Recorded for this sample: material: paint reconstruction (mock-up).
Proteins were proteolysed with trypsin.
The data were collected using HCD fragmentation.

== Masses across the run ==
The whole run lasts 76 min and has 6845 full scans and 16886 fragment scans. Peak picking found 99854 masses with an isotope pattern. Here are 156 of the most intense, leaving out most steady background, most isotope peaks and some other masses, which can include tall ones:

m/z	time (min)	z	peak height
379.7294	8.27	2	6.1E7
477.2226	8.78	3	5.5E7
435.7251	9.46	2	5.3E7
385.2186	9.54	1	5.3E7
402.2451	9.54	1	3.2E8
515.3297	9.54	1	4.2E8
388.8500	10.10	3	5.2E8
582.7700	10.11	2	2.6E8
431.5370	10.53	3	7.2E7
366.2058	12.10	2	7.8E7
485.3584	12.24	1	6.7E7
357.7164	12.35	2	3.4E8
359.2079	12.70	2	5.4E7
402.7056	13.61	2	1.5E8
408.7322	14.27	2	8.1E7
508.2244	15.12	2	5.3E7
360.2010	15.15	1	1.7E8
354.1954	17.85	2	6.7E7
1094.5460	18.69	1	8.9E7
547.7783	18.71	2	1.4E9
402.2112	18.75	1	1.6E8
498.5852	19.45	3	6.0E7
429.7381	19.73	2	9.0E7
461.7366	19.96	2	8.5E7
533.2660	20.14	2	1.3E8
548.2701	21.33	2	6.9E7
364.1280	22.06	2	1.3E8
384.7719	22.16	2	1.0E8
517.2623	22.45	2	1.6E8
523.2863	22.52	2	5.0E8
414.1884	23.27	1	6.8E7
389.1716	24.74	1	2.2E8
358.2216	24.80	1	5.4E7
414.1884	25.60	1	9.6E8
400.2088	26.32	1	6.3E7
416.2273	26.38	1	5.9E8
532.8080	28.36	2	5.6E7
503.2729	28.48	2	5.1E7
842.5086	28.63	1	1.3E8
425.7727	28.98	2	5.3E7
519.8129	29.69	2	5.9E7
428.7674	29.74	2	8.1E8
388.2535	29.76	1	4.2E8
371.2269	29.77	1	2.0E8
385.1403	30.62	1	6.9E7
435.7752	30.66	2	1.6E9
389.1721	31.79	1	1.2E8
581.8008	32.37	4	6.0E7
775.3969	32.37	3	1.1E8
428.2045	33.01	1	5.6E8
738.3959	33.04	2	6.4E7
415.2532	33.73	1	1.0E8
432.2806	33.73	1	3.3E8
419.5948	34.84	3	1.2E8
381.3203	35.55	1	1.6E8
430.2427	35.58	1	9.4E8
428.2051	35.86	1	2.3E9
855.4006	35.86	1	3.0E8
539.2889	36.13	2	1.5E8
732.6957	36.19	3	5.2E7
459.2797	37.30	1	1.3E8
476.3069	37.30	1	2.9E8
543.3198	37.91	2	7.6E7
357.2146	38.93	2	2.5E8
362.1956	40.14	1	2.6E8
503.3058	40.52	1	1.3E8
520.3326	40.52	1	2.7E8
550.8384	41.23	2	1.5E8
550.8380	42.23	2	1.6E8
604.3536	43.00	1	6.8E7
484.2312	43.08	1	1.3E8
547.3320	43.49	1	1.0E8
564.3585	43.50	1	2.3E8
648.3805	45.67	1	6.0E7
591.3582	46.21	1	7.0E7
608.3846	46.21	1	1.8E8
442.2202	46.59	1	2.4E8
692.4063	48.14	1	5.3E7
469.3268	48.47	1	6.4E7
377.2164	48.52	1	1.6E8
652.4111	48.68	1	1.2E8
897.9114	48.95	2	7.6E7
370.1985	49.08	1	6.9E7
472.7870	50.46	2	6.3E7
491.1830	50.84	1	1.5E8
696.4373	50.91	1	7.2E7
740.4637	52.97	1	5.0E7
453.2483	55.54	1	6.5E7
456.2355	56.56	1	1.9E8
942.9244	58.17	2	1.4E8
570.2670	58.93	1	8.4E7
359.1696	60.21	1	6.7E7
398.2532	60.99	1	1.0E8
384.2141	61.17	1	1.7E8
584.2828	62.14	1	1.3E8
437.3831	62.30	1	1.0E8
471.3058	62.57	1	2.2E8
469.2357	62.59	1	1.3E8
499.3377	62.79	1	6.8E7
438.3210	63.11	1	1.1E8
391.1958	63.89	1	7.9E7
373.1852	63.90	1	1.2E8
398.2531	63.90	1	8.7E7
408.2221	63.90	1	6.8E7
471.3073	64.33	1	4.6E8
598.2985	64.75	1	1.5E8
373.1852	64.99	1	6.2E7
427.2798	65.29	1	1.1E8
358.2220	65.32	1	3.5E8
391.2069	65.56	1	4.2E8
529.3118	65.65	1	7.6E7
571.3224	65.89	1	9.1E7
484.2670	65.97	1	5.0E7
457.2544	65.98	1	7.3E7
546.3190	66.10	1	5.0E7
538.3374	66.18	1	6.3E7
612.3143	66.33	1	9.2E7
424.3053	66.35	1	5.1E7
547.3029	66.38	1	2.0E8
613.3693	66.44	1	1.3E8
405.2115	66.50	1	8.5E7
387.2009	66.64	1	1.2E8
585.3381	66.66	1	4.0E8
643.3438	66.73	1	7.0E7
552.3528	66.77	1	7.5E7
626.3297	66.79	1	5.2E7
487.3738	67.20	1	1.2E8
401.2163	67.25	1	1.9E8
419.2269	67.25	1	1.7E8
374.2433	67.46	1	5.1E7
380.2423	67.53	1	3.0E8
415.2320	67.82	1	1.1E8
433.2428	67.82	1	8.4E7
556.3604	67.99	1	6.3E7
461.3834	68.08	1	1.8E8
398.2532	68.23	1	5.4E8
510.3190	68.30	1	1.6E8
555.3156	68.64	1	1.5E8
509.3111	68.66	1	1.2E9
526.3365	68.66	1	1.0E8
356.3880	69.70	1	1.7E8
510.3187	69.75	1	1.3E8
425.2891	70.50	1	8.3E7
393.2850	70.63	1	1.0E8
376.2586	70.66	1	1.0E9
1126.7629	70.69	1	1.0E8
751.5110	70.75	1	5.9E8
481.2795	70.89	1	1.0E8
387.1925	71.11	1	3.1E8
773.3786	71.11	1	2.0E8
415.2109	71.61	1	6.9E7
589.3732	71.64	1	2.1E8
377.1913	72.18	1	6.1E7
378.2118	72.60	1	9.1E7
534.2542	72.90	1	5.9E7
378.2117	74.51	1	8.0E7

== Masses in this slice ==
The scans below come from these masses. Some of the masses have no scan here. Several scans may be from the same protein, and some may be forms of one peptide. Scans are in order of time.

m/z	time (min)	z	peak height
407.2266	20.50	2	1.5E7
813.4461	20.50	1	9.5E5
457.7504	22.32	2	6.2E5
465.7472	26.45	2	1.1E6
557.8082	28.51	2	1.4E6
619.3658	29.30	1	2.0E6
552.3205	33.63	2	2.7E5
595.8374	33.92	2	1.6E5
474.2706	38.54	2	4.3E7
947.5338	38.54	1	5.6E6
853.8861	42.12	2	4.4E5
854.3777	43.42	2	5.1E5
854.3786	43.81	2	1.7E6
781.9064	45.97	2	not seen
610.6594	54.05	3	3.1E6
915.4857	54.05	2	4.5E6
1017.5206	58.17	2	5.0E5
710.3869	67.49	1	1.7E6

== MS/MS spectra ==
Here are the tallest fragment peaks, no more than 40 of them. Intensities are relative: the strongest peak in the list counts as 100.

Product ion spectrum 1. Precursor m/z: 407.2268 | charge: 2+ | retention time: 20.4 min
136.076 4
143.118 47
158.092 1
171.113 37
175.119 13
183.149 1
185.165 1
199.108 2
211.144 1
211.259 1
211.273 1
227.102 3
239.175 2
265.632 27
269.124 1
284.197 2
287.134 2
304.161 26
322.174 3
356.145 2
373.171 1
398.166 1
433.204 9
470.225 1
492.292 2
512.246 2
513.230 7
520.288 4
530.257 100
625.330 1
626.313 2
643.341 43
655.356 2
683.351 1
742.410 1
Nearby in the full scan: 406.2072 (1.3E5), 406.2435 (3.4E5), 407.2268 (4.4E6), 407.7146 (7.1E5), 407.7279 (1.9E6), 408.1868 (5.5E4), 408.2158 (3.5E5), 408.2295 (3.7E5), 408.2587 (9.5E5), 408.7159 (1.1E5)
Rank 1: AVLPEER
Match probability: 0.98
Next best: none found
Fragment matches: 143.118 (a2+); 158.092 (y1-NH3+); 171.113 (b2+); 175.119 (y1+); 183.149 (LP-CO internal); 199.108 (PE-CO internal); 211.144 (LP internal); 227.102 (PE internal); 265.632 (y4++); 284.197 (b3+); 287.134 (y2-NH3+); 304.161 (y2+); 322.174 (y5++); 356.145 (PEE internal); 433.204 (y3+); 512.246 (y4-H2O+); 513.230 (y4-NH3+); 530.257 (y4+); 625.330 (y5-H2O+); 626.313 (y5-NH3+); 643.341 (y5+); 742.410 (y6+)

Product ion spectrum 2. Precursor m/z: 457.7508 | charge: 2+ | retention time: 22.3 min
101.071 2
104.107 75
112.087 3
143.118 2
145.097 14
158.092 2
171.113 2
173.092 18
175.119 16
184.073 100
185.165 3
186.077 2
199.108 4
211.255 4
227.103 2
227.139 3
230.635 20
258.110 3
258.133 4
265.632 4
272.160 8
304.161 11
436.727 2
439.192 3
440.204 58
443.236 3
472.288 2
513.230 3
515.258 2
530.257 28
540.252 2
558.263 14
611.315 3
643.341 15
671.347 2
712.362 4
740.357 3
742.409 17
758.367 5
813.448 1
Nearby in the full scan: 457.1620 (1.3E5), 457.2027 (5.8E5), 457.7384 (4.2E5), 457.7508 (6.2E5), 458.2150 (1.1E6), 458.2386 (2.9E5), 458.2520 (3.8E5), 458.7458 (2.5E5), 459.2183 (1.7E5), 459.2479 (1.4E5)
Compared with scan 1, the neutral mass is about 101.05 Da heavier. Shared peaks include that scan's y1+, y2+, y4+, y4++, y5+ and y6+. Moved by the same mass: scan 1's b2+ to 272.160 (b3+ here).
Rank 1: TAVLPEER
Match probability: 0.98
Next best: none found
Fragment matches: 112.087 (imm R-NH3); 145.097 (a2+); 158.092 (y1-NH3+); 173.092 (b2+); 175.119 (y1+); 265.632 (y4++); 272.160 (b3+); 304.161 (y2+); 513.230 (y4-NH3+); 530.257 (y4+); 643.341 (y5+); 742.409 (y6+); 813.448 (y7+)

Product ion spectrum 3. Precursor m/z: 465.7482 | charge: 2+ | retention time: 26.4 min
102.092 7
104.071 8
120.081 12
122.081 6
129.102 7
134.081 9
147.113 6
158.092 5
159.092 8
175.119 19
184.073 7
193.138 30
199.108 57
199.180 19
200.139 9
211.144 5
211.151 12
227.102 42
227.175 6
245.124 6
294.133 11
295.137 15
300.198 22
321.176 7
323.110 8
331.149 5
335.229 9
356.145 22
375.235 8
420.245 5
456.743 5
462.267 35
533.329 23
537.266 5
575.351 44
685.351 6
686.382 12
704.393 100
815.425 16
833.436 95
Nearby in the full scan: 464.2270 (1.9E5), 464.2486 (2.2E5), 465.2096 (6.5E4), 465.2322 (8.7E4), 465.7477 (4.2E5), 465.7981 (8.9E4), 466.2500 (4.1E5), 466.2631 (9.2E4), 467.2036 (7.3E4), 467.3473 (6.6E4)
Rank 1: PEELSLSR
Match probability: 0.99
Next best: none found
Fragment matches: 158.092 (y1-NH3+); 175.119 (y1+); 199.108 (a2+); 227.102 (b2+); 245.124 (y2-NH3+); 356.145 (b3+); 375.235 (y3+); 456.743 (precursor-H2O++); 462.267 (y4+); 575.351 (y5+); 686.382 (y6-H2O+); 704.393 (y6+); 815.425 (y7-H2O+); 833.436 (y7+)

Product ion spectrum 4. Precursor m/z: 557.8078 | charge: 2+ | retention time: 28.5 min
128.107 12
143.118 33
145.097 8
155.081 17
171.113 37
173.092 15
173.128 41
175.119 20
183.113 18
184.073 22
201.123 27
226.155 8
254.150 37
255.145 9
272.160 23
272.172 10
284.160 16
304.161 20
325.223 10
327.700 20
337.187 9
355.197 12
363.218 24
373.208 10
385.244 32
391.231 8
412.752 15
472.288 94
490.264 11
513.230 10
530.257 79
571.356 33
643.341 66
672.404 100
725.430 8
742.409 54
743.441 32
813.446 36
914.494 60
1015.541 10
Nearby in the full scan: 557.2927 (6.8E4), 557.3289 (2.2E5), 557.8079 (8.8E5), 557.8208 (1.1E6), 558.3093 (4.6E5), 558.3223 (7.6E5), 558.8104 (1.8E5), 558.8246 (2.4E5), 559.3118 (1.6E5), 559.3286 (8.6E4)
Against scan 2, this peptide measures about 200.11 Da heavier. The peaks in common include that scan's y1+, y2+, y4+, y5+, y6+ and y7+. Shifted by that mass: that scan's b2+ to 373.208 (b4+ here).
Rank 1: VTTAVLPEER
Match probability: 0.99
Next best: none found
Fragment matches: 143.118 (AV-CO internal); 145.097 (TA-CO internal); 155.081 (TA-H2O internal); 171.113 (AV internal); 173.092 (TA internal); 173.128 (a2+); 175.119 (y1+); 183.113 (b2-H2O+); 201.123 (b2+); 254.150 (TAV-H2O internal); 272.160 (TAV internal); 284.160 (b3-H2O+); 304.161 (y2+); 355.197 (b4-H2O+); 373.208 (b4+); 385.244 (TAVL internal); 513.230 (y4-NH3+); 530.257 (y4+); 643.341 (y5+); 742.409 (y6+); 813.446 (y7+); 914.494 (y8+); 1015.541 (y9+)

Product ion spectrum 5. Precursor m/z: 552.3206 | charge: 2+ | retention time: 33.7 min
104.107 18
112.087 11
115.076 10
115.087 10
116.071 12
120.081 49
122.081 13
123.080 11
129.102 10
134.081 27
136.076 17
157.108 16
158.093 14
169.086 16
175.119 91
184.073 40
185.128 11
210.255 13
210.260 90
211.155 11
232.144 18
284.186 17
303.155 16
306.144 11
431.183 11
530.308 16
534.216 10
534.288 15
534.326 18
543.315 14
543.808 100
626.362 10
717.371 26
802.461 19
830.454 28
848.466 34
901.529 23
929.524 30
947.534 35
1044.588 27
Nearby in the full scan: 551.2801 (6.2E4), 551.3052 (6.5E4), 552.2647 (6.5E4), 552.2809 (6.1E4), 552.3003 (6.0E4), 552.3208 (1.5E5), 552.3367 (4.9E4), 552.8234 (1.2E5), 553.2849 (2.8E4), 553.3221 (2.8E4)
Rank 1: RVTLSC[Carbamidomethyl]LVR
Match probability: 0.99
Next best: none found
Fragment matches: 112.087 (imm R-NH3); 157.108 (y1-H2O+); 158.093 (y1-NH3+); 175.119 (y1+); 543.315 (precursor-H2O++); 543.808 (precursor-NH3++); 717.371 (b6+); 802.461 (a7+); 830.454 (b7+); 848.466 (y7+); 901.529 (a8+); 929.524 (b8+); 947.534 (y8+)

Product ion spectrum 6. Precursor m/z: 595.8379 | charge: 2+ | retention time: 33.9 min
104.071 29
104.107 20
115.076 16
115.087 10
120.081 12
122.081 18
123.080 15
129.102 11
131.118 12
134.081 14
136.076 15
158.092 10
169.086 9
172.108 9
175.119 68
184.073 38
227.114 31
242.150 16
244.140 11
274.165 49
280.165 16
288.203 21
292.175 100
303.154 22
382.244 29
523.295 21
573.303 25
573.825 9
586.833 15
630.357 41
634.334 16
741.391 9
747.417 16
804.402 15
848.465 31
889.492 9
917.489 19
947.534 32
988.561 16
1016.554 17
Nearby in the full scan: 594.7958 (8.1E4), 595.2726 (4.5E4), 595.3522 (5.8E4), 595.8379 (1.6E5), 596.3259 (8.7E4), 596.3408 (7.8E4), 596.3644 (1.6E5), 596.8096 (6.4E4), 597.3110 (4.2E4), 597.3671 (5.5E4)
Relative to scan 5, the neutral mass is about 87.03 Da heavier. Recurring here: that scan's y1+, y7+ and y8+. Shifted by that mass: scan 5's b6+ to 804.402 (b7+ here), b7+ to 917.489 (b8+ here), b8+ to 1016.554 (b9+ here).
Rank 1: SRVTLSC[Carbamidomethyl]LVR
Match probability: 0.99
Next best: none found
Fragment matches: 158.092 (y1-NH3+); 175.119 (y1+); 227.114 (b2-NH3+); 244.140 (b2+); 586.833 (precursor-H2O++); 634.334 (y5+); 747.417 (y6+); 804.402 (b7+); 848.465 (y7+); 889.492 (a8+); 917.489 (b8+); 947.534 (y8+); 988.561 (a9+); 1016.554 (b9+)

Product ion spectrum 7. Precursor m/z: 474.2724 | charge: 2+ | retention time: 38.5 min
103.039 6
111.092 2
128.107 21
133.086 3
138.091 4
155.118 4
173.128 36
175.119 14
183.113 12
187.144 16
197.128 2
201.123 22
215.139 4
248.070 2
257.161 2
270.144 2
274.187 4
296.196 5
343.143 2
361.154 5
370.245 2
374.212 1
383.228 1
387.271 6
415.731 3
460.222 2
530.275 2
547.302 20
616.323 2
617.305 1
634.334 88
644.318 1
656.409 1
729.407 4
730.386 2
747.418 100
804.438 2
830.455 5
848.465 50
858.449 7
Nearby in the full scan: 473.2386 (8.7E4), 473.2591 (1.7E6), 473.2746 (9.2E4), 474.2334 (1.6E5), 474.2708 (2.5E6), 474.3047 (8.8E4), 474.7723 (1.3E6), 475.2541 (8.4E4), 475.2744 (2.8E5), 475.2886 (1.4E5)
Compared with scan 6, the neutral mass is about 243.13 Da lighter. Recurring here: that scan's y1+, y5+, y6+ and y7+.
Rank 1: VTLSC[Carbamidomethyl]LVR
Match probability: 0.99
Next best: none found
Fragment matches: 173.128 (a2+); 175.119 (y1+); 183.113 (b2-H2O+); 187.144 (TL-CO internal); 197.128 (TL-H2O internal); 201.123 (b2+); 215.139 (TL internal); 248.070 (SC[Carbamidomethyl] internal); 257.161 (y2-NH3+); 274.187 (y2+); 296.196 (b3-H2O+); 343.143 (LSC[Carbamidomethyl]-H2O internal); 361.154 (LSC[Carbamidomethyl] internal); 370.245 (y3-NH3+); 374.212 (y6++); 383.228 (b4-H2O+); 387.271 (y3+); 415.731 (y7-H2O++); 460.222 (SC[Carbamidomethyl]LV internal); 530.275 (y4-NH3+); 547.302 (y4+); 616.323 (y5-H2O+); 617.305 (y5-NH3+); 634.334 (y5+); 729.407 (y6-H2O+); 730.386 (y6-NH3+); 747.418 (y6+); 830.455 (y7-H2O+); 848.465 (y7+)

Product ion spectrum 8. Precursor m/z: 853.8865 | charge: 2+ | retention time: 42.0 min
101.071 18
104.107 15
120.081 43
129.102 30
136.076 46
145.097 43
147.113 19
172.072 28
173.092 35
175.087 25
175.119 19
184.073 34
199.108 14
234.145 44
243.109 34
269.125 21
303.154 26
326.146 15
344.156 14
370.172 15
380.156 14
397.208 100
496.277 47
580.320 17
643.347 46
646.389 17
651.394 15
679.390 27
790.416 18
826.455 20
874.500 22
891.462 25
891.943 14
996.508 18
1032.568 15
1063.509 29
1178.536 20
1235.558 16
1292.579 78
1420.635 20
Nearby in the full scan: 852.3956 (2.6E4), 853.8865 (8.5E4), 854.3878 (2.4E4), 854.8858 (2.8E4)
Rank 1: TANGAGGDGDTFFVYSK
Match probability: 0.99
Next best: none found
Fragment matches: 120.081 (imm F); 129.102 (y1-H2O+); 136.076 (imm Y); 145.097 (a2+); 147.113 (y1+); 172.072 (NG internal); 173.092 (b2+); 234.145 (y2+); 243.109 (ANG internal); 269.125 (b3-H2O+); 326.146 (b4-H2O+); 344.156 (b4+); 397.208 (y3+); 496.277 (y4+); 643.347 (y5+); 790.416 (y6+); 891.462 (y7+); 1063.509 (y9+); 1178.536 (y10+); 1235.558 (y11+); 1292.579 (y12+); 1420.635 (y14+)

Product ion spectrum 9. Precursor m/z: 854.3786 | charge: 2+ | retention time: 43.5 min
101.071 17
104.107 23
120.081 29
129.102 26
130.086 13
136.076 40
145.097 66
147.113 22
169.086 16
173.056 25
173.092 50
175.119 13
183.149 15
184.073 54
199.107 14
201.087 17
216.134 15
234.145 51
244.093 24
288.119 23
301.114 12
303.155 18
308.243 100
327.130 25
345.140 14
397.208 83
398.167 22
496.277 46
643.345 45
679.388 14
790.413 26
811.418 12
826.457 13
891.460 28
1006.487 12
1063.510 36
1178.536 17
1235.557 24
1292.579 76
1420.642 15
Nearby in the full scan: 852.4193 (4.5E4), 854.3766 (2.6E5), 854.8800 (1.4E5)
Compared with scan 8, the neutral mass is about 0.98 Da heavier. Recurring here: scan 8's y5+, y6+, y7+, y9+, y10+, y11+, y12+ and y14+. Shifted by that mass: scan 8's b4+ to 345.140.
Rank 1: TAN[Deamidated]GAGGDGDTFFVYSK
Match probability: 0.99
Next best: none found
Fragment matches: 120.081 (imm F); 129.102 (y1-H2O+); 130.086 (y1-NH3+); 136.076 (imm Y); 145.097 (a2+); 147.113 (y1+); 173.056 (N[Deamidated]G internal); 173.092 (b2+); 216.134 (y2-H2O+); 234.145 (y2+); 244.093 (AN[Deamidated]G internal); 288.119 (b3+); 301.114 (N[Deamidated]GAG internal); 327.130 (b4-H2O+); 345.140 (b4+); 397.208 (y3+); 398.167 (b5-H2O+); 496.277 (y4+); 643.345 (y5+); 790.413 (y6+); 891.460 (y7+); 1006.487 (y8+); 1063.510 (y9+); 1178.536 (y10+); 1235.557 (y11+); 1292.579 (y12+); 1420.642 (y14+)

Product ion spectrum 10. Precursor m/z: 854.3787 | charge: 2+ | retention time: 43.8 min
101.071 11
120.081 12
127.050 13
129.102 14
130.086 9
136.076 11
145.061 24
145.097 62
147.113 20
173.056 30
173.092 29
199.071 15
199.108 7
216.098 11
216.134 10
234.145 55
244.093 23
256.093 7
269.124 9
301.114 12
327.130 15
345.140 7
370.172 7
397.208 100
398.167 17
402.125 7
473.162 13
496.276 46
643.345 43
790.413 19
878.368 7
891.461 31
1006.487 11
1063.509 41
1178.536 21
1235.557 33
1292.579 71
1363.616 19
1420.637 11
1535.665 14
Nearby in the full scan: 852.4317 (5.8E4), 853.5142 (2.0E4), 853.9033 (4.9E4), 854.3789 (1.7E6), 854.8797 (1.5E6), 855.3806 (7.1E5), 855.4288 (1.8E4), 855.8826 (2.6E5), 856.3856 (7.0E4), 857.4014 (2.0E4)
Same precursor as scan 9 and at about the same time. Shared peaks include scan 9's y6+, y7+, y8+, y9+, y10+, y11+, y12+ and y14+.
Rank 1: TAN[Deamidated]GAGGDGDTFFVYSK
Match probability: 0.98
Next best: none found
Fragment matches: 120.081 (imm F); 129.102 (y1-H2O+); 130.086 (y1-NH3+); 136.076 (imm Y); 145.061 (N[Deamidated]G-CO internal); 145.097 (a2+); 147.113 (y1+); 173.056 (N[Deamidated]G internal); 173.092 (b2+); 216.134 (y2-H2O+); 234.145 (y2+); 244.093 (AN[Deamidated]G internal); 301.114 (N[Deamidated]GAG internal); 327.130 (b4-H2O+); 345.140 (b4+); 397.208 (y3+); 398.167 (b5-H2O+); 496.276 (y4+); 643.345 (y5+); 790.413 (y6+); 891.461 (y7+); 1006.487 (y8+); 1063.509 (y9+); 1178.536 (y10+); 1235.557 (y11+); 1292.579 (y12+); 1363.616 (y13+); 1420.637 (y14+); 1535.665 (y15+)

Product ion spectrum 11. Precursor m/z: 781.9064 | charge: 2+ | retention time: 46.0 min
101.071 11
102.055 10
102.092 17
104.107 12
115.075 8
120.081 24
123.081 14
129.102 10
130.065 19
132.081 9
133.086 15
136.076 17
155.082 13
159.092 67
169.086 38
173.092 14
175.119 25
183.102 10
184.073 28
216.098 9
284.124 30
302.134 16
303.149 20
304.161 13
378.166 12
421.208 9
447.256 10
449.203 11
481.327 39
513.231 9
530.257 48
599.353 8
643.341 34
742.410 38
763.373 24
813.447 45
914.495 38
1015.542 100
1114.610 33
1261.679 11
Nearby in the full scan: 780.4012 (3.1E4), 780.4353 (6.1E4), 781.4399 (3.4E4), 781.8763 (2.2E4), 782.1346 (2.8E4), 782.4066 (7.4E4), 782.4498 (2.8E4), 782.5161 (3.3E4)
Compared with scan 4, the neutral mass is about 448.20 Da heavier. The peaks in common include scan 4's y1+, y2+, y4+, y5+, y6+, y7+, y8+ and y9+.
Rank 1: ATEFVTTAVLPEER
Match probability: 0.99
Next best: none found
Fragment matches: 102.055 (imm E); 120.081 (imm F); 155.082 (b2-H2O+); 173.092 (b2+); 175.119 (y1+); 284.124 (b3-H2O+); 302.134 (b3+); 304.161 (y2+); 378.166 (TEF internal); 421.208 (a4+); 449.203 (b4+); 513.231 (y4-NH3+); 530.257 (y4+); 643.341 (y5+); 742.410 (y6+); 813.447 (y7+); 914.495 (y8+); 1015.542 (y9+); 1114.610 (y10+); 1261.679 (y11+)

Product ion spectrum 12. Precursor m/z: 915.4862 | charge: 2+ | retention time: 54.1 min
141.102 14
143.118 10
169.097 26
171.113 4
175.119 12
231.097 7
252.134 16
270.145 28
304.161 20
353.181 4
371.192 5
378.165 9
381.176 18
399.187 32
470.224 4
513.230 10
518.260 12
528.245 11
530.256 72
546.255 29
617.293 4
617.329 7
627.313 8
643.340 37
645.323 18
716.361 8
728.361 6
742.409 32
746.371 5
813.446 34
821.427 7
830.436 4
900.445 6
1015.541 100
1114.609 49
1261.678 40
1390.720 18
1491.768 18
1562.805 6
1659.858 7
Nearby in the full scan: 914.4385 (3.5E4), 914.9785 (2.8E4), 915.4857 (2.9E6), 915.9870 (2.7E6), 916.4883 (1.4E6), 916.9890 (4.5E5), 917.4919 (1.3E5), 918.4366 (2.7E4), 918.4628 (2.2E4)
Relative to scan 11, this peptide measures about 267.16 Da heavier. The peaks in common include that scan's y2+, y4+, y5+, y6+, y7+, y9+, y10+ and y11+. Shifted by that mass: that scan's b4+ to 716.361 (b7+ here).
Rank 1: AVPATEFVTTAVLPEER
Match probability: 0.99
Next best: none found
Fragment matches: 141.102 (PA-CO internal); 143.118 (a2+); 169.097 (PA internal); 171.113 (b2+); 175.119 (y1+); 231.097 (TE internal); 252.134 (PAT-H2O internal); 270.145 (PAT internal); 304.161 (y2+); 378.165 (TEF internal); 399.187 (PATE internal); 513.230 (y4-NH3+); 530.256 (y4+); 546.255 (PATEF internal); 643.340 (y5+); 645.323 (PATEFV internal); 716.361 (b7+); 742.409 (y6+); 813.446 (y7+); 821.427 (y15-H2O++); 830.436 (y15++); 1015.541 (y9+); 1114.609 (y10+); 1261.678 (y11+); 1390.720 (y12+); 1491.768 (y13+); 1562.805 (y14+); 1659.858 (y15+)

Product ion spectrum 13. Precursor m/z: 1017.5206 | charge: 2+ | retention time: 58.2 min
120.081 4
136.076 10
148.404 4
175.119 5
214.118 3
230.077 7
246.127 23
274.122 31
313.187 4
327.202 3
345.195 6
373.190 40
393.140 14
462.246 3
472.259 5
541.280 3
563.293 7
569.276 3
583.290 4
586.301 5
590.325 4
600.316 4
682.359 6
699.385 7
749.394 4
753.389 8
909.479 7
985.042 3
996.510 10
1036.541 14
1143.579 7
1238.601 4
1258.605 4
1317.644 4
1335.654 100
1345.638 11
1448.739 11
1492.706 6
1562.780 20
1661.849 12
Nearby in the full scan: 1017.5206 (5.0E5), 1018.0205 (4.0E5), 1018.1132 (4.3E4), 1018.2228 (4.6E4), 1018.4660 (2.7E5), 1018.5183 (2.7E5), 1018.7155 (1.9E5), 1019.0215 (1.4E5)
Rank 1: C[Carbamidomethyl]LVVNLPSDSSLSVTWTR
Match probability: 0.99
Next best: none found
Fragment matches: 175.119 (y1+); 214.118 (VN internal); 246.127 (a2+); 274.122 (b2+); 313.187 (VVN internal); 327.202 (VNL internal); 345.195 (a3+); 373.190 (b3+); 462.246 (y3+); 472.259 (b4+); 563.293 (y4+); 569.276 (b5-NH3+); 586.301 (b5+); 682.359 (b6-NH3+); 699.385 (b6+); 749.394 (y6+); 1036.541 (y9+); 1238.601 (y11+); 1317.644 (y12-H2O+); 1335.654 (y12+); 1448.739 (y13+); 1562.780 (y14+); 1661.849 (y15+)

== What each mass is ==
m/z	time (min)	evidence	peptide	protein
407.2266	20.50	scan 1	AVLPEER	Ig-like domain-containing protein (A0A8V0XLK0)
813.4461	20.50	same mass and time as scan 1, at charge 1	AVLPEER	Ig-like domain-containing protein (A0A8V0XLK0)
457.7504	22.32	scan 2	TAVLPEER	Ig-like domain-containing protein (A0A8V0XLK0)
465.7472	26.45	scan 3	PEELSLSR	Ig-like domain-containing protein (A0A8V0XLK0)
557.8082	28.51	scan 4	VTTAVLPEER	Ig-like domain-containing protein (A0A8V0XLK0)
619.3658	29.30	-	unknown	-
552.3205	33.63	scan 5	RVTLSC[Carbamidomethyl]LVR	Ig-like domain-containing protein (A0A8V0XLK0)
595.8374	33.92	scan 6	SRVTLSC[Carbamidomethyl]LVR	Ig-like domain-containing protein (A0A8V0XLK0)
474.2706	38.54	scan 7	VTLSC[Carbamidomethyl]LVR	Ig-like domain-containing protein (A0A8V0XLK0)
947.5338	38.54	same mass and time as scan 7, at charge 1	VTLSC[Carbamidomethyl]LVR	Ig-like domain-containing protein (A0A8V0XLK0)
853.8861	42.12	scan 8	TANGAGGDGDTFFVYSK	Ig-like domain-containing protein (A0A8V0XLK0)
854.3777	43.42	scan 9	TAN[Deamidated]GAGGDGDTFFVYSK	Ig-like domain-containing protein (A0A8V0XLK0)
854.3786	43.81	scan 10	TAN[Deamidated]GAGGDGDTFFVYSK	Ig-like domain-containing protein (A0A8V0XLK0)
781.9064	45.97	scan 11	ATEFVTTAVLPEER	Ig-like domain-containing protein (A0A8V0XLK0)
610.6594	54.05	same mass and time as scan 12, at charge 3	AVPATEFVTTAVLPEER	Ig-like domain-containing protein (A0A8V0XLK0)
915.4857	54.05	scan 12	AVPATEFVTTAVLPEER	Ig-like domain-containing protein (A0A8V0XLK0)
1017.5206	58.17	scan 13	C[Carbamidomethyl]LVVNLPSDSSLSVTWTR	Ig-like domain-containing protein (A0A8V0XLK0)
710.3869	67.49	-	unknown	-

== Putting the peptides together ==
- Scans 1, 2, 3, 4, 5, 6, 7, 8, 9, 10, 11, 12 and 13: 11 peptides of Ig-like domain-containing protein (A0A8V0XLK0, Gallus gallus). These scans cover residues 372-389, 465-480 and 497-530 of its 568 residues.